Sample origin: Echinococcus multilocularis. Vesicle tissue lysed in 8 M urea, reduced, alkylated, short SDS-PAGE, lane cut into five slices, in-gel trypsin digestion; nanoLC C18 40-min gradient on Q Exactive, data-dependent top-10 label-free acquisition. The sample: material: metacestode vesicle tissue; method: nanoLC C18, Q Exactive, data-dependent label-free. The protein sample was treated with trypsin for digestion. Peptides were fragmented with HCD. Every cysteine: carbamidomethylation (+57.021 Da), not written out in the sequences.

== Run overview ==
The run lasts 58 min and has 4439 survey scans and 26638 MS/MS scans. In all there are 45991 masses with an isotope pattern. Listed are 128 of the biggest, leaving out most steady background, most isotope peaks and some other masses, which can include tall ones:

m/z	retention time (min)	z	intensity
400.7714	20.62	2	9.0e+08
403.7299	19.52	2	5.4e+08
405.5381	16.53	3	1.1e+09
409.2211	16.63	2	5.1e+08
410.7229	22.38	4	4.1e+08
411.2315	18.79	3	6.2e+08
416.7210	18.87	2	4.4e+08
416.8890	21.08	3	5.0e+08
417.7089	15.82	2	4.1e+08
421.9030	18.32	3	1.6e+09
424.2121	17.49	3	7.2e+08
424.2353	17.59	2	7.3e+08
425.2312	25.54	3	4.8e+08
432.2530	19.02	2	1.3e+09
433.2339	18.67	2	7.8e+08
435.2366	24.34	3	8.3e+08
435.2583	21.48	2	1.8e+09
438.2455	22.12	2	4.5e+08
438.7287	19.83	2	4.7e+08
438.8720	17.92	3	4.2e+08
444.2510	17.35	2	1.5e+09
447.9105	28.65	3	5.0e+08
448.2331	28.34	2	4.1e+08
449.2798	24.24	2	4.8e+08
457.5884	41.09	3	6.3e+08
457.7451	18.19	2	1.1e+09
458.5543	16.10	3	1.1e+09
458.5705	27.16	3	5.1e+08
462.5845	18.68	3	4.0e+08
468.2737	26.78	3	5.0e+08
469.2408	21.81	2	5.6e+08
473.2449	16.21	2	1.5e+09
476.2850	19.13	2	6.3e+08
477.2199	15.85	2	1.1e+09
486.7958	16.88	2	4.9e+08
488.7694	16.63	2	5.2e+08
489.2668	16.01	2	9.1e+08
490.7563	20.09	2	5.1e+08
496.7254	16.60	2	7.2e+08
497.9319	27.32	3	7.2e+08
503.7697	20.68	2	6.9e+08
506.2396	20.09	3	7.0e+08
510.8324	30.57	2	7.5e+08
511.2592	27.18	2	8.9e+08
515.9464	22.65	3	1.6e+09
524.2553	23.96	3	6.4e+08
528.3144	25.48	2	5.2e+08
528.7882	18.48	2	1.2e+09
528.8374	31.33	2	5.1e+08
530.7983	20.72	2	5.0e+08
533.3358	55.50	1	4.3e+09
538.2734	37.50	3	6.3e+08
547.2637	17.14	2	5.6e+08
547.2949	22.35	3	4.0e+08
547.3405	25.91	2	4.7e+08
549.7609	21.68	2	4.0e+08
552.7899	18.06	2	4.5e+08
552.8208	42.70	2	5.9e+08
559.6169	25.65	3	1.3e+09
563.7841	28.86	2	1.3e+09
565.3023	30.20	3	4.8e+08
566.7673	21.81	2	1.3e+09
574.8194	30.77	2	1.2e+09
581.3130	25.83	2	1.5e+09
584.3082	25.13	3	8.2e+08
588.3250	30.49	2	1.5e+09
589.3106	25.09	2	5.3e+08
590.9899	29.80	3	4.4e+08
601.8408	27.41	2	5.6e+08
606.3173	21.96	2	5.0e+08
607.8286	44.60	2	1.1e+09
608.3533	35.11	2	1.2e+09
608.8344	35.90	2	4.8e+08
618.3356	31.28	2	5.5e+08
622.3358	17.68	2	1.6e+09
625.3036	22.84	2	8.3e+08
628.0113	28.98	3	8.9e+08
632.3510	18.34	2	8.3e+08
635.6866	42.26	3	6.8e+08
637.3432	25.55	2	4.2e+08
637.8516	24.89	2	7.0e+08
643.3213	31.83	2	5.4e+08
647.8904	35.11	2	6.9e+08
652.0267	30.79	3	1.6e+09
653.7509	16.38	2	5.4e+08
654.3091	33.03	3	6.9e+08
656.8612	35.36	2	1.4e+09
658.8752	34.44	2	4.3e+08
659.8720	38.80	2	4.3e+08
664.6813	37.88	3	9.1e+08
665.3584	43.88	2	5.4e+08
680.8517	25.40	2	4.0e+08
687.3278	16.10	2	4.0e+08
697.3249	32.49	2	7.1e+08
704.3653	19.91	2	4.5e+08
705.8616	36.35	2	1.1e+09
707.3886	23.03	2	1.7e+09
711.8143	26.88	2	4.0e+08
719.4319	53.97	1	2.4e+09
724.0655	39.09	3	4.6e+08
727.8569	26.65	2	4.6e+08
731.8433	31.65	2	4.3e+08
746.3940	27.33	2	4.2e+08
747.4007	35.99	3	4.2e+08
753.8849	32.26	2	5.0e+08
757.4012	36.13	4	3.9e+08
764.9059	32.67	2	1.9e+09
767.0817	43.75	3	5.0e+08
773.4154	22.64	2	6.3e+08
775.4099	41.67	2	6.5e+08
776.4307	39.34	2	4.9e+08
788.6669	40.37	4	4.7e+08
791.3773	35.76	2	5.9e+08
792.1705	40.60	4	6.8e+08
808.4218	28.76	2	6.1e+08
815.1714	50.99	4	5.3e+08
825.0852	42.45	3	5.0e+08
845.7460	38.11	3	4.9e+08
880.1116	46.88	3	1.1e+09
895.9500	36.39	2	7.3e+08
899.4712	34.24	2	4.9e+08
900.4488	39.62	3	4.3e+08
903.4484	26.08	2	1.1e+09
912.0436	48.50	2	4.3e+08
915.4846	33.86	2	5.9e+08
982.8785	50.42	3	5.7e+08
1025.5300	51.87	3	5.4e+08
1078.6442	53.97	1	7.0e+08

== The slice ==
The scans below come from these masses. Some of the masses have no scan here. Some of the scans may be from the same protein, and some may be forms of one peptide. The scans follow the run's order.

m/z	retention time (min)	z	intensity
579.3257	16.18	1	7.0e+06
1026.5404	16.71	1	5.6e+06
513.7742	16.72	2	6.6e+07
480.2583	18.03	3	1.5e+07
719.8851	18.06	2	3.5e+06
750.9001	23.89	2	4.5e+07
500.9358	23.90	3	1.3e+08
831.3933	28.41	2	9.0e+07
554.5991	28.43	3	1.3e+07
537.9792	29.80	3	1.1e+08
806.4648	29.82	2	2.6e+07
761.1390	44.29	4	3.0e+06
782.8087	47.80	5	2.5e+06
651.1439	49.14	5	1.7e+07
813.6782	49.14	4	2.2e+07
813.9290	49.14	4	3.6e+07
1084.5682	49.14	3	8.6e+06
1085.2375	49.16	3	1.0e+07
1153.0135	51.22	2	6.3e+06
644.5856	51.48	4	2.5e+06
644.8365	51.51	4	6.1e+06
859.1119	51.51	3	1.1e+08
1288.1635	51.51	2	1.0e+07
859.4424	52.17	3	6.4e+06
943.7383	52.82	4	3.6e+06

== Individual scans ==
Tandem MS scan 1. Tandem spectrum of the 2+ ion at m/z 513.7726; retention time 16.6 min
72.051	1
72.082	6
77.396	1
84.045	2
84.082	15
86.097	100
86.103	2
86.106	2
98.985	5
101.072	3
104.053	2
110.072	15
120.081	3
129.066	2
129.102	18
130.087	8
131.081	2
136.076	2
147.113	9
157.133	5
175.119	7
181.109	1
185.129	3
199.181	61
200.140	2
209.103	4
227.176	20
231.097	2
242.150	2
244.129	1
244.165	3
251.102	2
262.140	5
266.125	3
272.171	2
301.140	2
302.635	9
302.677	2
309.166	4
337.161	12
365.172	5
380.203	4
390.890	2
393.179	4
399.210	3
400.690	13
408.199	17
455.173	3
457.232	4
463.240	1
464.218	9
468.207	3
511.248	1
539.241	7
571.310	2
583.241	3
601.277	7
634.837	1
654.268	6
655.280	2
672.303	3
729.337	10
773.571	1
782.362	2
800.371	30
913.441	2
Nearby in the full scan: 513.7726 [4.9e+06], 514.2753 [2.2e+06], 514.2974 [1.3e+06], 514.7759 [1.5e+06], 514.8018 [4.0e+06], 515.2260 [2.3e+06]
Explained peaks: [(147.113, "y1 +K"), (262.140, "y2 +D"), (393.179, "y3 +M"), (464.218, "y4 +A"), (601.277, "y5 +H"), (301.140, "y5^2"), (729.337, "y7 +GA"), (365.172, "y7^2"), (800.371, "y8 +A"), (400.690, "y8^2"), (457.232, "y9^2 +L"), (227.176, "b2 +LL"), (129.102, "y1-H2O"), (130.087, "y1-NH3"), (244.129, "y2-H2O"), (782.362, "y8-H2O"), (199.181, "a2"), (101.072, "internal AG-CO"), (129.066, "internal AG"), (157.133, "internal LA-CO"), (181.109, "internal AH-CO"), (185.129, "internal LA"), (209.103, "internal AH"), (242.150, "internal LAG"), (266.125, "internal GAH"), (337.161, "internal AGAH"), (455.173, "internal HAMD"), (84.082, "immonium K-NH3"), (86.097, "immonium L/I"), (104.053, "immonium M"), (110.072, "immonium H")]
Suggested sequence: LLAGAHAMDK
Chance of being right: 99%

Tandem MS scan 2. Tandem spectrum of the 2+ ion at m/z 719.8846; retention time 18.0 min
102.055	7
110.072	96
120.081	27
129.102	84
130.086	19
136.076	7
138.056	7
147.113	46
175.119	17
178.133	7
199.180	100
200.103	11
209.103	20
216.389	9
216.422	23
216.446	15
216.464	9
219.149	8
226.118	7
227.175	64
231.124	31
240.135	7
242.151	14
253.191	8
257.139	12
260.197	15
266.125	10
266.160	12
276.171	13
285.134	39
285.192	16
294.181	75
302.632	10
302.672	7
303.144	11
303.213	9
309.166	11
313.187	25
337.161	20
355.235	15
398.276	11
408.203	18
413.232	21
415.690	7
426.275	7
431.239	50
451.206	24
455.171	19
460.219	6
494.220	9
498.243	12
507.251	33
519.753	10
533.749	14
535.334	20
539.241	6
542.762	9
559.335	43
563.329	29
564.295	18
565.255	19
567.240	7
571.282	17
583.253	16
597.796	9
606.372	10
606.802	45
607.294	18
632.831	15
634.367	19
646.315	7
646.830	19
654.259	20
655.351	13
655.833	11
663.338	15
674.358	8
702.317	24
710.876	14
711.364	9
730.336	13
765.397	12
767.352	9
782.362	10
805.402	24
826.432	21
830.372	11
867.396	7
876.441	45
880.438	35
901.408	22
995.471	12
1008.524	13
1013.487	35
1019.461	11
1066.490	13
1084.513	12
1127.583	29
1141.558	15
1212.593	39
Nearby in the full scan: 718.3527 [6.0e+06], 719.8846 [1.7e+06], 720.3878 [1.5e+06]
Against scan 1, the neutral mass is about 412.22 Da heavier. Shared peaks include scan 1's b2 and y1. Shifted by that mass, divided by the ion's charge: scan 1's y2 to 674.358 (y5 here), y3 to 805.402 (y6 here), y4 to 876.441 (y7 here), y5 to 1013.487 (y8 here), y5^2 to 507.251 (y8^2 here).
Explained peaks: [(147.113, "y1 +K"), (294.181, "y2 +F"), (431.239, "y3 +H"), (559.335, "y4 +K"), (674.358, "y5 +D"), (805.402, "y6 +M"), (876.441, "y7 +A"), (1013.487, "y8 +H"), (507.251, "y8^2"), (1141.558, "y10 +GA"), (571.282, "y10^2"), (1212.593, "y11 +A"), (606.802, "y11^2"), (663.338, "y12^2 +L"), (227.175, "b2 +LL"), (355.235, "b4 +AG"), (426.275, "b5 +A"), (563.329, "b6 +H"), (634.367, "b7 +A"), (765.397, "b8 +M"), (880.438, "b9 +D"), (1008.524, "b10 +K"), (646.830, "b12^2 +HF"), (129.102, "y1-H2O"), (130.086, "y1-NH3"), (276.171, "y2-H2O"), (413.232, "y3-H2O"), (498.243, "y8-H2O^2"), (597.796, "y11-H2O^2"), (1127.583, "b11-H2O"), (564.295, "b11-H2O^2"), (199.180, "a2"), (398.276, "a5"), (535.334, "a6"), (606.372, "a7"), (710.876, "precursor-H2O^2"), (711.364, "precursor-NH3^2"), (200.103, "internal AGA"), (209.103, "internal AH"), (242.151, "internal LAG"), (257.139, "internal HF-CO"), (266.125, "internal GAH"), (266.160, "internal KH"), (285.134, "internal HF"), (313.187, "internal LAGA"), (337.161, "internal AGAH"), (455.171, "internal HAMD"), (110.072, "immonium H"), (120.081, "immonium F")]
Suggested sequence: LLAGAHAMDKHFK
Chance of being right: 99%

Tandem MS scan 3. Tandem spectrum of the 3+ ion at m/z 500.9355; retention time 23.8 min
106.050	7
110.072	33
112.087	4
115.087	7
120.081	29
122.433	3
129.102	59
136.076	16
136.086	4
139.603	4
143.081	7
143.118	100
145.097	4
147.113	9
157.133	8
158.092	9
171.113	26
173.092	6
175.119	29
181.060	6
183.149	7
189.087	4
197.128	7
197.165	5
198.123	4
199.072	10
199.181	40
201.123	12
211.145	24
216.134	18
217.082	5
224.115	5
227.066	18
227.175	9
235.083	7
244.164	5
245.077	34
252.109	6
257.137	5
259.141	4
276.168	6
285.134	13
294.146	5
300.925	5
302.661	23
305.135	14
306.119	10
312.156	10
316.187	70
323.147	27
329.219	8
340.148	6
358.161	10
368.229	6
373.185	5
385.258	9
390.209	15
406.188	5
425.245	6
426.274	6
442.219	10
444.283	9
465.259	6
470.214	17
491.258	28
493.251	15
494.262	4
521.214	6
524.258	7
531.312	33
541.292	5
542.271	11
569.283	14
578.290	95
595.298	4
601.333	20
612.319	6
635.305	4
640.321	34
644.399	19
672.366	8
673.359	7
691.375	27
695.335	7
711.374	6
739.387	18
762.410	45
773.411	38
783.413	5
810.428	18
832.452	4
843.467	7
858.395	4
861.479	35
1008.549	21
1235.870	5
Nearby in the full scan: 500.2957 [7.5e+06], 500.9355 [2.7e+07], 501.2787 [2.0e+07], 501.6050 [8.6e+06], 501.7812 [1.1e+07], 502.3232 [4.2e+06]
Explained peaks: [(175.119, "y1 +R"), (276.168, "y2 +T"), (390.209, "y3 +N"), (491.258, "y4 +T"), (578.290, "y5 +S"), (691.375, "y6 +L"), (762.410, "y7 +A"), (861.479, "y8 +V"), (1008.549, "y9 +F"), (171.113, "b2 +AV"), (493.251, "b5 +ANH"), (640.321, "b6 +F"), (739.387, "b7 +V"), (810.428, "b8 +A"), (158.092, "y1-NH3"), (259.141, "y2-NH3"), (373.185, "y3-NH3"), (673.359, "y6-H2O"), (843.467, "y8-H2O"), (143.118, "a2"), (465.259, "a5"), (189.087, "internal ST"), (201.123, "internal LS"), (224.115, "internal NH-CO"), (252.109, "internal NH"), (257.137, "internal HF-CO"), (285.134, "internal HF"), (323.147, "internal ANH"), (470.214, "internal ANHF"), (110.072, "immonium H"), (112.087, "immonium R-NH3"), (120.081, "immonium F")]
Suggested sequence: AVANHFVALSTNTR
Chance of being right: 99%

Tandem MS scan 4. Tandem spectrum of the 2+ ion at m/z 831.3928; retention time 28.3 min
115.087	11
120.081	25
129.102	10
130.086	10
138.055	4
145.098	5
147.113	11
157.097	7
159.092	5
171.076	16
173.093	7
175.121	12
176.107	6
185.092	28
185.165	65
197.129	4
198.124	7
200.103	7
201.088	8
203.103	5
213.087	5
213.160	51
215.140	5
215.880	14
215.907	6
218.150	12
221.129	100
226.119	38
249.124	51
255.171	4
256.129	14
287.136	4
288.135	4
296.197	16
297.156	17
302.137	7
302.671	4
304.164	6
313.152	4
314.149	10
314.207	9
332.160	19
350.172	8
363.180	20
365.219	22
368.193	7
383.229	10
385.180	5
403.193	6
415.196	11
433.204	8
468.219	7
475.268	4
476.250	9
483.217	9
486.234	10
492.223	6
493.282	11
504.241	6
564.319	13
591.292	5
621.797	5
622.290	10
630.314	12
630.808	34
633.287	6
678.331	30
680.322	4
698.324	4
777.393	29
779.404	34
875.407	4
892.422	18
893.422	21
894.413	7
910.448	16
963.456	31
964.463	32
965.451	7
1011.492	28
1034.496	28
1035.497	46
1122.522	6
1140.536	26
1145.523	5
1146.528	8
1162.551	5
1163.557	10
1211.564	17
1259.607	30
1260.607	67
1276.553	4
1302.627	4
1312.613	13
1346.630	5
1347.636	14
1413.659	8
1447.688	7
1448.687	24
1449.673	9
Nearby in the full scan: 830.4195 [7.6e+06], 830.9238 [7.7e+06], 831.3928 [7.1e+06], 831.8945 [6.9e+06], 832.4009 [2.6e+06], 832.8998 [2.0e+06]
Explained peaks: [(147.113, "y1 +K"), (218.150, "y2 +A"), (365.219, "y3 +F"), (493.282, "y4 +Q"), (564.319, "y5 +A"), (779.404, "y7 +TN"), (910.448, "y8 +M"), (1011.492, "y9 +T"), (1140.536, "y10 +E"), (1211.564, "y11 +A"), (1312.613, "y12 +T"), (1413.659, "y13 +T"), (249.124, "b2 +TF"), (350.172, "b3 +T"), (129.102, "y1-H2O"), (130.086, "y1-NH3"), (475.268, "y4-H2O"), (476.250, "y4-NH3"), (893.422, "y8-NH3"), (1122.522, "y10-H2O"), (698.324, "y13-H2O^2"), (332.160, "b3-H2O"), (433.204, "b4-H2O"), (504.241, "b5-H2O"), (633.287, "b6-H2O"), (221.129, "a2"), (287.136, "internal TNA"), (302.137, "internal TAE"), (314.149, "internal NAQ"), (415.196, "internal TNAQ"), (120.081, "immonium F")]
Suggested sequence: TFTTAETMTNAQFAK
Chance of being right: 99%
Probable second peptide in the scan: VITSPQAADVSVEGMR (2+, m/z 830.42): y1 175.121, b2 213.160, b3 314.207, y3 363.180, y4 492.223, y5 591.292, y7 777.393, y8 892.422, y9 963.456, y10 1034.496, y11 1162.551, y12 1259.607, y13 1346.630, y14 1447.688

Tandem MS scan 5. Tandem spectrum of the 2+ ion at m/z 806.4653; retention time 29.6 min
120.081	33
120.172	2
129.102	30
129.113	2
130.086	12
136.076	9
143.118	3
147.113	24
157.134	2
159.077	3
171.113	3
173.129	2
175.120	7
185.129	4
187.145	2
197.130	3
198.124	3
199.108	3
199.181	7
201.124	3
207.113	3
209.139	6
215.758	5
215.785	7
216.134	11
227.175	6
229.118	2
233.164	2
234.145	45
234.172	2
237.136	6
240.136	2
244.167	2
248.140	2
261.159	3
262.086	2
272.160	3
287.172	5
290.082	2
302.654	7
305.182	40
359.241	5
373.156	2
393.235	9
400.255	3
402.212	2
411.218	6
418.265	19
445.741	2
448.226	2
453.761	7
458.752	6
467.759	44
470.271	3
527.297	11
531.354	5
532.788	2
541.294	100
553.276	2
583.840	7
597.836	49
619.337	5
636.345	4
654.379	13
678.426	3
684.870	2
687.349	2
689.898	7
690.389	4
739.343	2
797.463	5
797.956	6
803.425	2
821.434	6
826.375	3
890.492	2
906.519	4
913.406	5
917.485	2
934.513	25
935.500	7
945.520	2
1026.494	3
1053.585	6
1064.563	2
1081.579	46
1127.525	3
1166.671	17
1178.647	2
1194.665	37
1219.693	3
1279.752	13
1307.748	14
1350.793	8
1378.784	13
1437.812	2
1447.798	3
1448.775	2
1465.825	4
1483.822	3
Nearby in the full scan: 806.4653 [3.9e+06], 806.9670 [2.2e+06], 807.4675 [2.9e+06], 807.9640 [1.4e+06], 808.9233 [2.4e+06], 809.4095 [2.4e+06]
Explained peaks: [(147.113, "y1 +K"), (234.145, "y2 +S"), (305.182, "y3 +A"), (418.265, "y4 +I"), (531.354, "y5 +I"), (678.426, "y6 +F"), (1219.693, "y11"), (237.136, "b2 +HV"), (393.235, "b3 +R"), (619.337, "b5 +PE"), (821.434, "b7 +TT"), (411.218, "b7^2"), (934.513, "b8 +L"), (467.759, "b8^2"), (1081.579, "b9 +F"), (541.294, "b9^2"), (1194.665, "b10 +I"), (597.836, "b10^2"), (1307.748, "b11 +I"), (654.379, "b11^2"), (1378.784, "b12 +A"), (689.898, "b12^2"), (1465.825, "b13 +S"), (129.102, "y1-H2O"), (130.086, "y1-NH3"), (216.134, "y2-H2O"), (287.172, "y3-H2O"), (400.255, "y4-H2O"), (402.212, "b7-H2O^2"), (917.485, "b8-NH3"), (458.752, "b8-H2O^2"), (1064.563, "b9-NH3"), (1447.798, "b13-H2O"), (209.139, "a2"), (906.519, "a8"), (1053.585, "a9"), (1166.671, "a10"), (1279.752, "a11"), (1350.793, "a12"), (797.463, "precursor-H2O^2"), (797.956, "precursor-NH3^2"), (157.134, "internal IA-CO"), (159.077, "internal AS"), (185.129, "internal IA"), (199.181, "internal II-CO"), (227.175, "internal II"), (233.164, "internal LF-CO"), (261.159, "internal LF"), (272.160, "internal IAS"), (120.081, "immonium F"), (129.113, "immonium R")]
Suggested sequence: HVRPETTLFIIASK
Chance of being right: 99%

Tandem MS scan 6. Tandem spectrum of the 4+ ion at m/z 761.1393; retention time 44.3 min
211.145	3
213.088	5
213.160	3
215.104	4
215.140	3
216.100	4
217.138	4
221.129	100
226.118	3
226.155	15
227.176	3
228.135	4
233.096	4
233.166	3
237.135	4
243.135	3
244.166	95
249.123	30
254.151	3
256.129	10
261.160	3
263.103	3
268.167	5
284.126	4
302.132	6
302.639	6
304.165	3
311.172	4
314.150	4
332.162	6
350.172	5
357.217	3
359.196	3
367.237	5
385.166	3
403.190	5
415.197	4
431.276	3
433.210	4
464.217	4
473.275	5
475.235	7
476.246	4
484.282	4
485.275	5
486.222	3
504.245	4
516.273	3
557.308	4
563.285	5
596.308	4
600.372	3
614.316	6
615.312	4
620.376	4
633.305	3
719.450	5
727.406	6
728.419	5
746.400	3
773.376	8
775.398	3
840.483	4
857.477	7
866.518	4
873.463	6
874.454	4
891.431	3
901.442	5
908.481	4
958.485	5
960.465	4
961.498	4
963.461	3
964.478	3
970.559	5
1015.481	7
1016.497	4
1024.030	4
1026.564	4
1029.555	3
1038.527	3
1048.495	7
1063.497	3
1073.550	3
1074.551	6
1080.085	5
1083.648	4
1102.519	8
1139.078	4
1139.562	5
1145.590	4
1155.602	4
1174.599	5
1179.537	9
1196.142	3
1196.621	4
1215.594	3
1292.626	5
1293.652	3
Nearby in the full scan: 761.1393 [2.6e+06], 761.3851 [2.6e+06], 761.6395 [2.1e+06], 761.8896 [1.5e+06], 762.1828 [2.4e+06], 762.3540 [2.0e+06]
Explained peaks: [(244.166, "y2 +PK"), (359.196, "y3 +D"), (600.372, "y5 +LK"), (728.419, "y6 +Q"), (857.477, "y7 +E"), (970.559, "y8 +L"), (1083.648, "y9 +L"), (1029.555, "y17^2"), (1080.085, "y18^2 +T"), (1145.590, "y19^2 +M"), (1196.142, "y20^2 +T"), (249.123, "b2 +TF"), (350.172, "b3 +T"), (226.155, "y2-H2O"), (332.162, "b3-H2O"), (433.210, "b4-H2O"), (504.245, "b5-H2O"), (221.129, "a2"), (213.088, "internal DP"), (215.140, "internal LE-CO"), (216.100, "internal TN"), (227.176, "internal LL"), (233.096, "internal TM"), (243.135, "internal LE"), (415.197, "internal TNAQ"), (485.275, "internal QLKD"), (557.308, "internal KEWL")]
Suggested sequence: TFTTAETMTNAQFAKEWLLEQLKDPK
Chance of being right: 99%

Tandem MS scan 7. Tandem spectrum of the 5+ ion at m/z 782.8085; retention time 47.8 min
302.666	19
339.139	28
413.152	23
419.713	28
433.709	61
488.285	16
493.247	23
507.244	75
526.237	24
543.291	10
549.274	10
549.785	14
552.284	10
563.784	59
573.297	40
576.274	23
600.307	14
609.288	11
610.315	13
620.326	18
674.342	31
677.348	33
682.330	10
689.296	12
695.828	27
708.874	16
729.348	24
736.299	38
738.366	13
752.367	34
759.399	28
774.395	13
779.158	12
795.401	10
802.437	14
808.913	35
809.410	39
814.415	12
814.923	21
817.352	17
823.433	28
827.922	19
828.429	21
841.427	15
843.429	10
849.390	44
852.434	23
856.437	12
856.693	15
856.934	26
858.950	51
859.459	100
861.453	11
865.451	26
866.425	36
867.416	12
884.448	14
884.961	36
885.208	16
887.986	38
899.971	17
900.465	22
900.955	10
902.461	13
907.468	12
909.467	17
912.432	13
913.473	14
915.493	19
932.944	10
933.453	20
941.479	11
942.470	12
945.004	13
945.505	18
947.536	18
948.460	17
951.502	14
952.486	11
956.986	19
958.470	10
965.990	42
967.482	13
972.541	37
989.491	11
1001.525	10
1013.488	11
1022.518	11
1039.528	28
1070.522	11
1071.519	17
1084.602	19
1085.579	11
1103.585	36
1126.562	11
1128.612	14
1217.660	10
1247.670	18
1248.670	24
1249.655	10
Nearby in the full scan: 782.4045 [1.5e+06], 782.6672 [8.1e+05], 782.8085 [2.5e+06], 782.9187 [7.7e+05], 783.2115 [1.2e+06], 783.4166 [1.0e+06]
Explained peaks: [(573.297, "y5"), (674.342, "y6 +T"), (802.437, "y7 +K"), (859.459, "y8 +G"), (972.541, "y9 +L"), (1103.585, "y10 +M"), (708.874, "y13^2 +EAL"), (759.399, "y14^2 +T"), (823.433, "y15^2 +Q"), (858.950, "y16^2 +A"), (915.493, "y17^2 +L"), (339.139, "b3 +SHN"), (549.274, "b5 +PI"), (695.828, "b12^2"), (752.367, "b13^2 +I"), (808.913, "b14^2 +L"), (865.451, "b15^2 +L"), (965.990, "b17^2 +SN"), (1039.528, "b18^2 +F"), (1085.579, "y10-H2O"), (543.291, "y10-H2O^2"), (814.415, "y15-H2O^2"), (814.923, "y15-NH3^2"), (774.395, "b7-NH3"), (856.437, "b15-H2O^2"), (856.934, "b15-NH3^2"), (899.971, "b16-H2O^2"), (900.465, "b16-NH3^2"), (956.986, "b17-H2O^2"), (809.410, "b14^2 iso1")]
Suggested sequence: SHNPIKNGEFHEILLSNFLAQTEALMLGKTPETAR at M+3
Chance of being right: 95%

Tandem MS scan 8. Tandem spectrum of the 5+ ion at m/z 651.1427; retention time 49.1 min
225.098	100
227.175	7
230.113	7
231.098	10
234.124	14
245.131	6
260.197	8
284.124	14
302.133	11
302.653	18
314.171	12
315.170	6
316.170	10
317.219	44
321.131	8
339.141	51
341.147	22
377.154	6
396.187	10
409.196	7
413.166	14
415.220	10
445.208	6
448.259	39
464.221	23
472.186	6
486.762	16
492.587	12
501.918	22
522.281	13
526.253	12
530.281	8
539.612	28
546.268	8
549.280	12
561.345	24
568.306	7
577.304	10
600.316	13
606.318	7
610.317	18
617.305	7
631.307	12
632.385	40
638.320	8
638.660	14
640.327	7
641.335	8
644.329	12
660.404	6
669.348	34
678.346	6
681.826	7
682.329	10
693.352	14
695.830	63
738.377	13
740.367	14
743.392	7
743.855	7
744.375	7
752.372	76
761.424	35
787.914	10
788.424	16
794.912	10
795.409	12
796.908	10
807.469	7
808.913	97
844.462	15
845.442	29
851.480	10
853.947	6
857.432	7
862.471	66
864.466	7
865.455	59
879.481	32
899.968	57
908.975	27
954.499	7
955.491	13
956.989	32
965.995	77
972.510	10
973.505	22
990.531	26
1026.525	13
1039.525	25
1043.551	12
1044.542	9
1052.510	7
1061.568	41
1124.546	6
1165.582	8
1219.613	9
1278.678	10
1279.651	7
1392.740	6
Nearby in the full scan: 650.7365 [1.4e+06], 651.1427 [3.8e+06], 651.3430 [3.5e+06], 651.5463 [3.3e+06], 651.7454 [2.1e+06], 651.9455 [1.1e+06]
Explained peaks: [(317.219, "y3 +LGK"), (448.259, "y4 +M"), (561.345, "y5 +L"), (632.385, "y6 +A"), (761.424, "y7 +E"), (862.471, "y8 +T"), (990.531, "y9 +Q"), (1061.568, "y10 +A"), (225.098, "b2 +SH"), (339.141, "b3 +N"), (549.280, "b5 +PI"), (1124.546, "b10"), (631.307, "b11^2 +H"), (695.830, "b12^2 +E"), (464.221, "b12^3"), (752.372, "b13^2 +I"), (501.918, "b13^3"), (808.913, "b14^2 +L"), (539.612, "b14^3"), (865.455, "b15^2 +L"), (577.304, "b15^3"), (908.975, "b16^2 +S"), (606.318, "b16^3"), (965.995, "b17^2 +N"), (644.329, "b17^3"), (1039.525, "b18^2 +F"), (693.352, "b18^3"), (844.462, "y8-H2O"), (845.442, "y8-NH3"), (972.510, "y9-H2O"), (973.505, "y9-NH3"), (486.762, "y9-H2O^2"), (1043.551, "y10-H2O"), (1044.542, "y10-NH3"), (522.281, "y10-H2O^2"), (1279.651, "y23-NH3^2"), (321.131, "b3-H2O"), (743.855, "b13-NH3^2"), (899.968, "b16-H2O^2"), (956.989, "b17-H2O^2"), (227.175, "internal IL"), (230.113, "internal QT"), (231.098, "internal TE"), (245.131, "internal LM"), (284.124, "internal TEA-H2O"), (302.133, "internal TEA"), (314.171, "internal EAL"), (316.170, "internal ALM"), (415.220, "internal TEAL")]
Suggested sequence: SHNPIKNGEFHEILLSNFLAQTEALMLGK
Chance of being right: 99%

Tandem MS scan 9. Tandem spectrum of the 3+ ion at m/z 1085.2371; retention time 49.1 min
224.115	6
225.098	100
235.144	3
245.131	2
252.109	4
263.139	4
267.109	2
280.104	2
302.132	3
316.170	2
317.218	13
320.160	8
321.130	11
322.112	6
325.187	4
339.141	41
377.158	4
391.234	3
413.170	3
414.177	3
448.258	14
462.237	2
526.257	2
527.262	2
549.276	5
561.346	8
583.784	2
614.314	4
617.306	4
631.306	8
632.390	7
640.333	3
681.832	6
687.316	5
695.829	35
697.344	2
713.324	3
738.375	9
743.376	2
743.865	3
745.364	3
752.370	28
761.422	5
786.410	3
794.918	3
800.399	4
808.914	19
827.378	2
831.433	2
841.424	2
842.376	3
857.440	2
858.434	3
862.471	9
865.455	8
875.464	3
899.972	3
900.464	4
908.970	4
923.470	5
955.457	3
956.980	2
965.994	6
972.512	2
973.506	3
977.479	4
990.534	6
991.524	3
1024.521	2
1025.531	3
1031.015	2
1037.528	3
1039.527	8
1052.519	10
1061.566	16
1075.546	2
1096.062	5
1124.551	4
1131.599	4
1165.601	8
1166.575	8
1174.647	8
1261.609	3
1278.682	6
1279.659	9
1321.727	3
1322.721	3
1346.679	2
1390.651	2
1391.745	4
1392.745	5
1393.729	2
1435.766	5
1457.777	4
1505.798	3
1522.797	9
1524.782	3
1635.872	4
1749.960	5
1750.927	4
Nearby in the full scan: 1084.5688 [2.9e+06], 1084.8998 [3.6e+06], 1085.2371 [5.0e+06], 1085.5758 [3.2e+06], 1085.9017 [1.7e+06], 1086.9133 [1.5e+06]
Explained peaks: [(317.218, "y3 +LGK"), (448.258, "y4 +M"), (561.346, "y5 +L"), (761.422, "y7 +EA"), (862.471, "y8 +T"), (990.534, "y9 +Q"), (1061.566, "y10 +A"), (1174.647, "y11 +L"), (1321.727, "y12 +F"), (1435.766, "y13 +N"), (1522.797, "y14 +S"), (1635.872, "y15 +L"), (225.098, "b2 +SH"), (339.141, "b3 +N"), (549.276, "b5 +PI"), (977.479, "b9"), (1124.551, "b10 +F"), (1261.609, "b11 +H"), (631.306, "b11^2"), (1390.651, "b12 +E"), (695.829, "b12^2"), (752.370, "b13^2 +I"), (808.914, "b14^2 +L"), (865.455, "b15^2 +L"), (908.970, "b16^2 +S"), (965.994, "b17^2 +N"), (1039.527, "b18^2 +F"), (1096.062, "b19^2 +L"), (1524.782, "b27^2"), (972.512, "y9-H2O"), (973.506, "y9-NH3"), (1279.659, "y23-NH3^2"), (1505.798, "y27-NH3^2"), (321.130, "b3-H2O"), (322.112, "b3-NH3"), (687.316, "b12-NH3^2"), (800.399, "b14-NH3^2"), (899.972, "b16-H2O^2"), (900.464, "b16-NH3^2"), (956.980, "b17-H2O^2"), (1031.015, "b18-NH3^2"), (1393.729, "b25-H2O^2"), (224.115, "internal HN-CO"), (245.131, "internal LM"), (252.109, "internal HN"), (267.109, "internal HE"), (316.170, "internal ALM"), (325.187, "internal NPI"), (414.177, "internal EFH"), (462.237, "internal LSNF"), (527.262, "internal FHEI"), (1322.721, "y12 iso1")]
Suggested sequence: SHNPIKNGEFHEILLSNFLAQTEALMLGK at M+2
Chance of being right: 99%

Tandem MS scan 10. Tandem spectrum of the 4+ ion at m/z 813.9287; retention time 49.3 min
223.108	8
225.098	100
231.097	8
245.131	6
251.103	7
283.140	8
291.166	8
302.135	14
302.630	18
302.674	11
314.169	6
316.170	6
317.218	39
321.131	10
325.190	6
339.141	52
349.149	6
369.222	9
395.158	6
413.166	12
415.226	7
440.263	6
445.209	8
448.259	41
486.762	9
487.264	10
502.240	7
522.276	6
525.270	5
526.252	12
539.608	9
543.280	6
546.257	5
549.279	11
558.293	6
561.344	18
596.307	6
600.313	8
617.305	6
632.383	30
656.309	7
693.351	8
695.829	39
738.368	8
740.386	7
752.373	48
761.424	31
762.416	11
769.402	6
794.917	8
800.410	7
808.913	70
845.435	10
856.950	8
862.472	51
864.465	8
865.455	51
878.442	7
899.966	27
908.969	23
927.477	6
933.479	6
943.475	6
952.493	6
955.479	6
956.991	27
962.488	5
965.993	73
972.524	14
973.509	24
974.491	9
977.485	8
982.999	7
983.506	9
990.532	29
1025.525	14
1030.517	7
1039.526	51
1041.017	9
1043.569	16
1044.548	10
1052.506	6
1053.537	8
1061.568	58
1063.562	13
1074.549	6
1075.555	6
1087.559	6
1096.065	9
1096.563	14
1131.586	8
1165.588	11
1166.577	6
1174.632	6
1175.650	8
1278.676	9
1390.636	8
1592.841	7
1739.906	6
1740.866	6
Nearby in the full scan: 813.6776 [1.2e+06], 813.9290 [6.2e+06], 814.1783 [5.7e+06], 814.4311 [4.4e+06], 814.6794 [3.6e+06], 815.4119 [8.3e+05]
Explained peaks: [(317.218, "y3 +LGK"), (448.259, "y4 +M"), (561.344, "y5 +L"), (632.383, "y6 +A"), (761.424, "y7 +E"), (862.472, "y8 +T"), (990.532, "y9 +Q"), (1061.568, "y10 +A"), (225.098, "b2 +SH"), (339.141, "b3 +N"), (549.279, "b5 +PI"), (977.485, "b9"), (695.829, "b12^2 +FHE"), (752.373, "b13^2 +I"), (808.913, "b14^2 +L"), (539.608, "b14^3"), (865.455, "b15^2 +L"), (908.969, "b16^2 +S"), (965.993, "b17^2 +N"), (1039.526, "b18^2 +F"), (693.351, "b18^3"), (1096.065, "b19^2 +L"), (1131.586, "b20^2 +A"), (845.435, "y8-NH3"), (972.524, "y9-H2O"), (973.509, "y9-NH3"), (486.762, "y9-H2O^2"), (1044.548, "y10-NH3"), (522.276, "y10-H2O^2"), (321.131, "b3-H2O"), (856.950, "b15-NH3^2"), (899.966, "b16-H2O^2"), (956.991, "b17-H2O^2"), (1030.517, "b18-H2O^2"), (1087.559, "b19-NH3^2"), (231.097, "internal TE"), (245.131, "internal LM"), (302.135, "internal TEA"), (314.169, "internal EAL"), (316.170, "internal ALM"), (325.190, "internal NPI"), (349.149, "internal SNF"), (445.209, "internal EALM"), (487.264, "y9-H2O^2 iso1"), (1096.563, "b19^2 iso1")]
Suggested sequence: SHNPIKNGEFHEILLSNFLAQTEALMLGK at M+1
Chance of being right: 99%

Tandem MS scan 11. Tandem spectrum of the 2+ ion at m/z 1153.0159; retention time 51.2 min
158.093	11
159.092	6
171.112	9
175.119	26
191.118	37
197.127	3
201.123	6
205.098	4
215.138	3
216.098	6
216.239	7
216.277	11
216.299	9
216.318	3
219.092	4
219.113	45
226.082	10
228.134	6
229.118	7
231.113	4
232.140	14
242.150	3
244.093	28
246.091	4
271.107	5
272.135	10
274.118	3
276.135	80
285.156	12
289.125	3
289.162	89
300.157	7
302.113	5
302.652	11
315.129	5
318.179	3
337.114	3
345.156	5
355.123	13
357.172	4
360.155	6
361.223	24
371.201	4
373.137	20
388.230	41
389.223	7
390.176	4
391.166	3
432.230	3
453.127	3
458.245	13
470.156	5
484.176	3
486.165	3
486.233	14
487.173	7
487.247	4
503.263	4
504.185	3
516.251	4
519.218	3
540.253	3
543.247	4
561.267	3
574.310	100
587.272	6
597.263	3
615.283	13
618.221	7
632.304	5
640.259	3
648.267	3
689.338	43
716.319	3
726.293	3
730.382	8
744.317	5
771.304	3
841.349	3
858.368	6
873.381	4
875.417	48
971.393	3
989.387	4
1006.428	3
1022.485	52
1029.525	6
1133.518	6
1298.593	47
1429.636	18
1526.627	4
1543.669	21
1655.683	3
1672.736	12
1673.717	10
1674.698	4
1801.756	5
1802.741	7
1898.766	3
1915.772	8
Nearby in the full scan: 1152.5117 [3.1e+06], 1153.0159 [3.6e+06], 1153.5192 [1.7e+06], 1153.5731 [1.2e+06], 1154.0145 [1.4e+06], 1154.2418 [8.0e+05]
Explained peaks: [(175.119, "y1 +R"), (232.140, "y2 +G"), (289.162, "y3 +G"), (388.230, "y4 +V"), (574.310, "y5 +W"), (689.338, "y6 +D"), (875.417, "y7 +W"), (1022.485, "y8 +F"), (1298.593, "y10 +FE"), (1543.669, "y12 +NM"), (1672.736, "y13 +E"), (1801.756, "y14 +E"), (219.113, "b2 +AF"), (276.135, "b3 +G"), (389.223, "b4 +I"), (503.263, "b5 +N"), (632.304, "b6 +E"), (1006.428, "b9 +ENM"), (158.093, "y1-NH3"), (272.135, "y3-NH3"), (1133.518, "y9-H2O"), (1655.683, "y13-NH3"), (486.233, "b5-NH3"), (615.283, "b6-NH3"), (744.317, "b7-NH3"), (858.368, "b8-NH3"), (1898.766, "b15-H2O"), (191.118, "a2"), (361.223, "a4"), (171.112, "internal GI"), (205.098, "internal FG"), (216.098, "internal NE-CO"), (226.082, "internal NE-H2O"), (228.134, "internal IN"), (244.093, "internal NE"), (246.091, "internal NM"), (274.118, "internal WD-CO"), (285.156, "internal GIN"), (302.113, "internal WD"), (318.179, "internal FGI"), (355.123, "internal NEE-H2O"), (373.137, "internal NEE"), (159.092, "immonium W")]
Suggested sequence: AFGINEENMFEFWDWVGGR at M+1
Chance of being right: 99%

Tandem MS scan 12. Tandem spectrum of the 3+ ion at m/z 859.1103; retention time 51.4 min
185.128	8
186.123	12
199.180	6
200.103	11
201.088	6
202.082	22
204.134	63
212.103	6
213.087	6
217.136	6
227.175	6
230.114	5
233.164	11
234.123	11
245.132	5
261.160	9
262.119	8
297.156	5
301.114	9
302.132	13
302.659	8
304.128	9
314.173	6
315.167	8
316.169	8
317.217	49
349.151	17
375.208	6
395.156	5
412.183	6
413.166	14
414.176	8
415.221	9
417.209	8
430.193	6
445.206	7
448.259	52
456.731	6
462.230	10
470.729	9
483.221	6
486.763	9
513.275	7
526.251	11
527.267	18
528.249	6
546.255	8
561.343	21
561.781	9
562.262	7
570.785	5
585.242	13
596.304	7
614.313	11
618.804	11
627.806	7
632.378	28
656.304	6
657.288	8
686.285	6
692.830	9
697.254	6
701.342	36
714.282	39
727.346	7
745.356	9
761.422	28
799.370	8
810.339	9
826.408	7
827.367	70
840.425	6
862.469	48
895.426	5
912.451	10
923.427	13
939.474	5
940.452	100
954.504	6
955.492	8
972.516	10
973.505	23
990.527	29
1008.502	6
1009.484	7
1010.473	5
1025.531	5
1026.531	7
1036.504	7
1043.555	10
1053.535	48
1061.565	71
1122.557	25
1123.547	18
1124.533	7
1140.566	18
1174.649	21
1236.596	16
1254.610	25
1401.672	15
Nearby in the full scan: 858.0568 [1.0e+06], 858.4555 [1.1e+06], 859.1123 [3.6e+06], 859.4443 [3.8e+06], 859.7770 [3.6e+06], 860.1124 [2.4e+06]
Relative to scan 8, this peptide measures about 676.37 Da lighter. Shared peaks include that scan's y3, y4, y5, y6, y7, y8, y9 and y10. Shifted by that mass, divided by the ion's charge: that scan's b14^2 to 470.729 (b8^2 here), b15^2 to 527.267 (b9^2 here), b16^2 to 570.785 (b10^2 here), b17^2 to 627.806 (b11^2 here), b18^2 to 701.342 (b12^2 here).
Explained peaks: [(204.134, "y2 +GK"), (317.217, "y3 +L"), (448.259, "y4 +M"), (561.343, "y5 +L"), (632.378, "y6 +A"), (761.422, "y7 +E"), (862.469, "y8 +T"), (990.527, "y9 +Q"), (1061.565, "y10 +A"), (1174.649, "y11 +L"), (301.114, "b3 +NGE"), (585.242, "b5 +FH"), (714.282, "b6 +E"), (827.367, "b7 +I"), (940.452, "b8 +L"), (470.729, "b8^2"), (1053.535, "b9 +L"), (527.267, "b9^2"), (1140.566, "b10 +S"), (570.785, "b10^2"), (1254.610, "b11 +N"), (627.806, "b11^2"), (1401.672, "b12 +F"), (701.342, "b12^2"), (186.123, "y2-H2O"), (972.516, "y9-H2O"), (973.505, "y9-NH3"), (486.763, "y9-H2O^2"), (1043.555, "y10-H2O"), (697.254, "b6-NH3"), (810.339, "b7-NH3"), (923.427, "b8-NH3"), (1036.504, "b9-NH3"), (1122.557, "b10-H2O"), (1123.547, "b10-NH3"), (561.781, "b10-H2O^2"), (1236.596, "b11-H2O"), (618.804, "b11-H2O^2"), (692.830, "b12-NH3^2"), (686.285, "a6"), (799.370, "a7"), (912.451, "a8"), (185.128, "internal LA"), (199.180, "internal IL-CO"), (200.103, "internal AQ"), (201.088, "internal EA"), (202.082, "internal SN"), (212.103, "internal QT-H2O"), (217.136, "internal LM-CO"), (227.175, "internal IL"), (230.114, "internal QT"), (233.164, "internal FL-CO"), (234.123, "internal NF-CO"), (245.132, "internal LM"), (261.160, "internal FL"), (262.119, "internal NF"), (297.156, "internal LSN-H2O"), (302.132, "internal TEA"), (314.173, "internal EAL"), (315.167, "internal LSN"), (316.169, "internal ALM"), (349.151, "internal SNF"), (414.176, "internal EFH"), (415.221, "internal TEAL"), (430.193, "internal AQTE")]
Suggested sequence: NGEFHEILLSNFLAQTEALMLGK
Chance of being right: 99%

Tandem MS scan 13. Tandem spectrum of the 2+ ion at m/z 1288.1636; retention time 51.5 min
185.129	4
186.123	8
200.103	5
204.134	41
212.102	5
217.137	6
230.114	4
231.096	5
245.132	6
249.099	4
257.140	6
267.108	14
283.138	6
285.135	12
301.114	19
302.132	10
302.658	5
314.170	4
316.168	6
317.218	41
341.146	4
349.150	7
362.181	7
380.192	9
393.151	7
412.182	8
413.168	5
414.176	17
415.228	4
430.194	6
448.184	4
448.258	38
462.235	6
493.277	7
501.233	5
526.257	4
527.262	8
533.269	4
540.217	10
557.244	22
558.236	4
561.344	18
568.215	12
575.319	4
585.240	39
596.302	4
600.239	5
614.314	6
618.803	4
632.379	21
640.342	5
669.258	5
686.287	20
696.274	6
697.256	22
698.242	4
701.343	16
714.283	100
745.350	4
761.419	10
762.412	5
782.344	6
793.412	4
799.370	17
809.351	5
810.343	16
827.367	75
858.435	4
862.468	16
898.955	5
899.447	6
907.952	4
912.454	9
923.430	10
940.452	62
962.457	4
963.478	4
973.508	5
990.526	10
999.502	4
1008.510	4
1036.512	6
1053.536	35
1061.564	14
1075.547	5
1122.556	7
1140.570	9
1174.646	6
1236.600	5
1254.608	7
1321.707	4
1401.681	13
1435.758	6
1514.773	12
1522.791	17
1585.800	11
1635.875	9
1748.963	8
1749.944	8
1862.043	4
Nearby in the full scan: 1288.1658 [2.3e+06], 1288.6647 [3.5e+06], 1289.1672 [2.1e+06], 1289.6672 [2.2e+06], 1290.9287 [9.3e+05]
Same neutral mass as scan 12, at another charge and at about the same time. The peaks in common include scan 12's y4, y5, y6, y7, y8, y9, y10 and y11.
Explained peaks: [(204.134, "y2 +GK"), (317.218, "y3 +L"), (448.258, "y4 +M"), (561.344, "y5 +L"), (632.379, "y6 +A"), (761.419, "y7 +E"), (862.468, "y8 +T"), (990.526, "y9 +Q"), (1061.564, "y10 +A"), (1174.646, "y11 +L"), (1321.707, "y12 +F"), (1435.758, "y13 +N"), (1522.791, "y14 +S"), (1635.875, "y15 +L"), (1748.963, "y16 +L"), (1862.043, "y17 +I"), (301.114, "b3 +NGE"), (448.184, "b4 +F"), (585.240, "b5 +H"), (714.283, "b6 +E"), (827.367, "b7 +I"), (940.452, "b8 +L"), (1053.536, "b9 +L"), (1140.570, "b10 +S"), (1254.608, "b11 +N"), (1401.681, "b12 +F"), (701.343, "b12^2"), (1514.773, "b13 +L"), (1585.800, "b14 +A"), (907.952, "b16^2 +QT"), (186.123, "y2-H2O"), (973.508, "y9-NH3"), (568.215, "b5-NH3"), (696.274, "b6-H2O"), (697.256, "b6-NH3"), (809.351, "b7-H2O"), (810.343, "b7-NH3"), (923.430, "b8-NH3"), (1036.512, "b9-NH3"), (1122.556, "b10-H2O"), (1236.600, "b11-H2O"), (618.803, "b11-H2O^2"), (898.955, "b16-H2O^2"), (899.447, "b16-NH3^2"), (963.478, "b17-H2O^2"), (557.244, "a5"), (686.287, "a6"), (799.370, "a7"), (912.454, "a8"), (185.129, "internal LA"), (200.103, "internal AQ"), (212.102, "internal QT-H2O"), (217.137, "internal LM-CO"), (230.114, "internal QT"), (231.096, "internal TE"), (245.132, "internal LM"), (249.099, "internal HE-H2O"), (257.140, "internal FH-CO"), (267.108, "internal HE"), (285.135, "internal FH"), (302.132, "internal TEA"), (314.170, "internal EAL"), (316.168, "internal ALM"), (349.150, "internal SNF"), (362.181, "internal HEI-H2O"), (380.192, "internal HEI"), (414.176, "internal EFH"), (430.194, "internal AQTE"), (462.235, "internal LSNF"), (493.277, "internal HEIL"), (527.262, "internal FHEI")]
Suggested sequence: NGEFHEILLSNFLAQTEALMLGK
Chance of being right: 99%

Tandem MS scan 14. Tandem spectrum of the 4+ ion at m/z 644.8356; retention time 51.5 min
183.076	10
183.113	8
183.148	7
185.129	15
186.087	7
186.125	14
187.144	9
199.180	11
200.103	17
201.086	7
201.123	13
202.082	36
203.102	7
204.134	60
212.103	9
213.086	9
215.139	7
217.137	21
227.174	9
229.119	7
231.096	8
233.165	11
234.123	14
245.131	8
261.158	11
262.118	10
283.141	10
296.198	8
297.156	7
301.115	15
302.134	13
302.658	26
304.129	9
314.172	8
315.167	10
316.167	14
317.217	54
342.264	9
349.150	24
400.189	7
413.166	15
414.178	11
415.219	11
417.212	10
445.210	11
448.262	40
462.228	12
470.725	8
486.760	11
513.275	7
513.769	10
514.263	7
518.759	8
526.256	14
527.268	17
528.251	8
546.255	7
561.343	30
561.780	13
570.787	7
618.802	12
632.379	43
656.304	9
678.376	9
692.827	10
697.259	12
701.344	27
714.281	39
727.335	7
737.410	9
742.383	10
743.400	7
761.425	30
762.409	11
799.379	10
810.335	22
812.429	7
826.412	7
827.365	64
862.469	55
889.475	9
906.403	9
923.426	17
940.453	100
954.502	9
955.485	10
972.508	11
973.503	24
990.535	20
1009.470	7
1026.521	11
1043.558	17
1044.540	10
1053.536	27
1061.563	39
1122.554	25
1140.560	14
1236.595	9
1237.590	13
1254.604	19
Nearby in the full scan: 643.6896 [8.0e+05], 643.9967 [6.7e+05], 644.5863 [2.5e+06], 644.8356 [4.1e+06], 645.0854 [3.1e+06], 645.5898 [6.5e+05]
Explained peaks: [(204.134, "y2 +GK"), (317.217, "y3 +L"), (448.262, "y4 +M"), (561.343, "y5 +L"), (632.379, "y6 +A"), (761.425, "y7 +E"), (862.469, "y8 +T"), (990.535, "y9 +Q"), (1061.563, "y10 +A"), (301.115, "b3 +NGE"), (714.281, "b6 +FHE"), (827.365, "b7 +I"), (940.453, "b8 +L"), (470.725, "b8^2"), (1053.536, "b9 +L"), (527.268, "b9^2"), (1140.560, "b10 +S"), (570.787, "b10^2"), (1254.604, "b11 +N"), (701.344, "b12^2 +F"), (186.125, "y2-H2O"), (972.508, "y9-H2O"), (973.503, "y9-NH3"), (486.760, "y9-H2O^2"), (1043.558, "y10-H2O"), (1044.540, "y10-NH3"), (697.259, "b6-NH3"), (810.335, "b7-NH3"), (923.426, "b8-NH3"), (518.759, "b9-NH3^2"), (1122.554, "b10-H2O"), (561.780, "b10-H2O^2"), (1236.595, "b11-H2O"), (1237.590, "b11-NH3"), (618.802, "b11-H2O^2"), (692.827, "b12-NH3^2"), (183.076, "internal EA-H2O"), (183.113, "internal LS-H2O"), (185.129, "internal LA"), (199.180, "internal IL-CO"), (200.103, "internal AQ"), (201.086, "internal EA"), (201.123, "internal LS"), (202.082, "internal SN"), (203.102, "internal TE-CO"), (213.086, "internal TE-H2O"), (217.137, "internal LM-CO"), (227.174, "internal IL"), (231.096, "internal TE"), (233.165, "internal FL-CO"), (234.123, "internal NF-CO"), (245.131, "internal LM"), (261.158, "internal FL"), (262.118, "internal NF"), (297.156, "internal LSN-H2O"), (302.134, "internal TEA"), (314.172, "internal EAL"), (315.167, "internal LSN"), (316.167, "internal ALM"), (349.150, "internal SNF"), (414.178, "internal EFH"), (415.219, "internal TEAL"), (445.210, "internal EALM")]
Suggested sequence: NGEFHEILLSNFLAQTEALMLGK at M+1
Chance of being right: 99%

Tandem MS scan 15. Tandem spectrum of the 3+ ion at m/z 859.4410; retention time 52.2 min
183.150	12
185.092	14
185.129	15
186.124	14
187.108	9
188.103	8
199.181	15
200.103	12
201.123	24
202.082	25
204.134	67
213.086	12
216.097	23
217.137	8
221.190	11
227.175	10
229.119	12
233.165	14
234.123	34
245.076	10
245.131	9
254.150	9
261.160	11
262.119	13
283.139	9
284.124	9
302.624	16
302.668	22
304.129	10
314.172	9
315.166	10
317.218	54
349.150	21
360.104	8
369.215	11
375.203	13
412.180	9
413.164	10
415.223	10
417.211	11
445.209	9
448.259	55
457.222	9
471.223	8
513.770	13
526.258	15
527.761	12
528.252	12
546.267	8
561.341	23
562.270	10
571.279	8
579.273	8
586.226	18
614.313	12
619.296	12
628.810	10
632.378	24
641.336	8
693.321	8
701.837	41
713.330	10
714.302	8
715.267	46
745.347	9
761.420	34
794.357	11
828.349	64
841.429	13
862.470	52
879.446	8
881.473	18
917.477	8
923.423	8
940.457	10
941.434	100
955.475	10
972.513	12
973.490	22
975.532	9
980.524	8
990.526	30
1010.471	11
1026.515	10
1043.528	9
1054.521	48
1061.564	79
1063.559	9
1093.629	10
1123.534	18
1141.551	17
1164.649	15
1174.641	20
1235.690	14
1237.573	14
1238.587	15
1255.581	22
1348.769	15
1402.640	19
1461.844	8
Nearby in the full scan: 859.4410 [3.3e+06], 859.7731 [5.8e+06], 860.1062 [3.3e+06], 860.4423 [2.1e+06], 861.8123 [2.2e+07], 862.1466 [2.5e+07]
Against scan 13, the neutral mass is about 0.99 Da heavier. Shared peaks include that scan's y4, y5, y6, y7, y8, y9, y10 and y11. Moved by the same mass: scan 13's b5 to 586.226, b6 to 715.267, b7 to 828.349, b8 to 941.434, b9 to 1054.521.
Explained peaks: [(204.134, "y2 +GK"), (317.218, "y3 +L"), (448.259, "y4 +M"), (561.341, "y5 +L"), (632.378, "y6 +A"), (761.420, "y7 +E"), (862.470, "y8 +T"), (990.526, "y9 +Q"), (1061.564, "y10 +A"), (1174.641, "y11 +L"), (586.226, "b5"), (715.267, "b6 +E"), (828.349, "b7 +I"), (941.434, "b8 +L"), (471.223, "b8^2"), (1054.521, "b9 +L"), (527.761, "b9^2"), (1141.551, "b10 +S"), (571.279, "b10^2"), (1255.581, "b11 +N"), (701.837, "b12^2 +F"), (186.124, "y2-H2O"), (187.108, "y2-NH3"), (972.513, "y9-H2O"), (973.490, "y9-NH3"), (923.423, "b8-H2O"), (1123.534, "b10-H2O"), (562.270, "b10-H2O^2"), (1237.573, "b11-H2O"), (619.296, "b11-H2O^2"), (693.321, "b12-NH3^2"), (185.129, "internal LA"), (199.181, "internal IL-CO"), (200.103, "internal AQ"), (201.123, "internal LS"), (202.082, "internal SN"), (217.137, "internal LM-CO"), (227.175, "internal IL"), (233.165, "internal FL-CO"), (234.123, "internal NF-CO"), (245.131, "internal LM"), (261.160, "internal FL"), (262.119, "internal NF"), (314.172, "internal EAL"), (315.166, "internal LSN"), (349.150, "internal SNF"), (375.203, "internal NFL"), (445.209, "internal EALM"), (1238.587, "b11-H2O iso1")]
Suggested sequence: N(+0.98)GEFHEILLSNFLAQTEALMLGK
Chance of being right: 95%

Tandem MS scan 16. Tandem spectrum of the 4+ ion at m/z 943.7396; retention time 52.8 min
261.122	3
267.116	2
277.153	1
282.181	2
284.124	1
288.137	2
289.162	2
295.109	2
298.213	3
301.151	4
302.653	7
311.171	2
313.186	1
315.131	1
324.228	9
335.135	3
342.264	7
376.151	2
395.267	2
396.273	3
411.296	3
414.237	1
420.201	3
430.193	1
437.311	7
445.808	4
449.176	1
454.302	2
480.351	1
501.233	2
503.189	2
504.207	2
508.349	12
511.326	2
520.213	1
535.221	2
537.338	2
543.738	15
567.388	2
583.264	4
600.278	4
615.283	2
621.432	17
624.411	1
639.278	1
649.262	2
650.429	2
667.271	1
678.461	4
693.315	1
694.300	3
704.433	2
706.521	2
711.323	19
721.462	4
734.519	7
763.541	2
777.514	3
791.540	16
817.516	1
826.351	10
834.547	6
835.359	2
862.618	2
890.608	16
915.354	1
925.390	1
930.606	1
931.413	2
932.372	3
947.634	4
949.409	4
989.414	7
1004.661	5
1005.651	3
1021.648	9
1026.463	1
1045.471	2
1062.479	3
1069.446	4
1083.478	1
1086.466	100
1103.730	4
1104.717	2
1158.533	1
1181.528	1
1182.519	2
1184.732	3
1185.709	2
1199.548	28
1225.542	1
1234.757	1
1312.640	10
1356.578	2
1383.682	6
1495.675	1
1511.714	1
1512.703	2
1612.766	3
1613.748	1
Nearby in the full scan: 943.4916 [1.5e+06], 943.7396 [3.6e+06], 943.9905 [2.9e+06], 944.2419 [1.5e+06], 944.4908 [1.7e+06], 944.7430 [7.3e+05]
Explained peaks: [(289.162, "y2 +NR"), (420.201, "y3 +M"), (583.264, "y4 +Y"), (711.323, "y5 +Q"), (826.351, "y6 +D"), (989.414, "y7 +Y"), (1086.466, "y8 +P"), (543.738, "y8^2"), (1199.548, "y9 +L"), (600.278, "y9^2"), (1312.640, "y10 +I"), (1383.682, "y11 +A"), (1511.714, "y12 +Q"), (1612.766, "y13 +T"), (1045.471, "y17^2"), (311.171, "b3 +NVP"), (537.338, "b5 +II"), (650.429, "b6 +L"), (721.462, "b7 +A"), (834.547, "b8 +L"), (947.634, "b9 +L"), (1004.661, "b10 +G"), (1103.730, "b11 +V"), (1234.757, "b12 +M"), (694.300, "y5-NH3"), (1069.446, "y8-NH3"), (535.221, "y8-NH3^2"), (1181.528, "y9-H2O"), (1182.519, "y9-NH3"), (704.433, "b7-NH3"), (817.516, "b8-NH3"), (930.606, "b9-NH3"), (261.122, "internal PY"), (267.116, "internal MY-CO"), (277.153, "internal YI"), (288.137, "internal GVM"), (295.109, "internal MY"), (298.213, "internal ILA"), (301.151, "internal TQA"), (313.186, "internal QAI"), (315.131, "internal NAE"), (324.228, "internal PII"), (335.135, "internal NGY"), (376.151, "internal PYD"), (395.267, "internal AILP"), (411.296, "internal IILA"), (414.237, "internal TQAI"), (430.193, "internal AETQ"), (437.311, "internal PIIL"), (449.176, "internal NGYN"), (504.207, "internal PYDQ"), (508.349, "internal PIILA"), (621.432, "internal PIILAL"), (667.271, "internal PYDQY")]
Suggested sequence: NVPIILALLGVMYINGYNAETQAILPYDQYMNR at M+1
Chance of being right: 85%
Lower-ranked matches: NVPIILALLGVMYIN(+0.98)GYNAETQAILPYDQYMNR - 10%

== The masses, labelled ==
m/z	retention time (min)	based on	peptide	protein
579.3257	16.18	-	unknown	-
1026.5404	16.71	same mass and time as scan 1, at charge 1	LLAGAHAMDK	PGI
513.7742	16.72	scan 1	LLAGAHAMDK	PGI
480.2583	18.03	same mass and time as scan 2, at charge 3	LLAGAHAMDKHFK	PGI
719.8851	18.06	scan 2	LLAGAHAMDKHFK	PGI
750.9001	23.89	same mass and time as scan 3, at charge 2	AVANHFVALSTNTR	PGI
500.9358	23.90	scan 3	AVANHFVALSTNTR	PGI
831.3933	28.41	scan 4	TFTTAETMTNAQFAK	PGI
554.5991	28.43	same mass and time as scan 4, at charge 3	TFTTAETMTNAQFAK	PGI
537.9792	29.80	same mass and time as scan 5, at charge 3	HVRPETTLFIIASK	PGI
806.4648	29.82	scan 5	HVRPETTLFIIASK	PGI
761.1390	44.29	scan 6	TFTTAETMTNAQFAKEWLLEQLKDPK	PGI
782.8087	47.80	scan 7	SHNPIKNGEFHEILLSNFLAQTEALMLGKTPETAR at M+3	PGI
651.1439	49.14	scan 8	SHNPIKNGEFHEILLSNFLAQTEALMLGK	PGI
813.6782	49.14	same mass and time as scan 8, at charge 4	SHNPIKNGEFHEILLSNFLAQTEALMLGK	PGI
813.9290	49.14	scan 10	SHNPIKNGEFHEILLSNFLAQTEALMLGK at M+1	PGI
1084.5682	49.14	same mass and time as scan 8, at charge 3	SHNPIKNGEFHEILLSNFLAQTEALMLGK	PGI
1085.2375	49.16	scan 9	SHNPIKNGEFHEILLSNFLAQTEALMLGK at M+2	PGI
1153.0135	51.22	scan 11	AFGINEENMFEFWDWVGGR at M+1	PGI
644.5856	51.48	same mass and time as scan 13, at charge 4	NGEFHEILLSNFLAQTEALMLGK	PGI
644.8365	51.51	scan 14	NGEFHEILLSNFLAQTEALMLGK at M+1	PGI
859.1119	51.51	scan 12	NGEFHEILLSNFLAQTEALMLGK	PGI
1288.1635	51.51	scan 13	NGEFHEILLSNFLAQTEALMLGK	PGI
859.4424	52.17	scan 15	N(+0.98)GEFHEILLSNFLAQTEALMLGK	PGI
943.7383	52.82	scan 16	NVPIILALLGVMYINGYNAETQAILPYDQYMNR at M+1	PGI

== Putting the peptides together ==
- Scans 1, 2, 3, 4, 5, 6, 7, 8, 9, 10, 11, 12, 13, 14, 15 and 16: 11 peptides of Glucose-6-phosphate isomerase (PGI, A7LKP5). These scans cover residues 189-242, 246-264, 287-299, 306-338 and 403-437 of its 547 residues.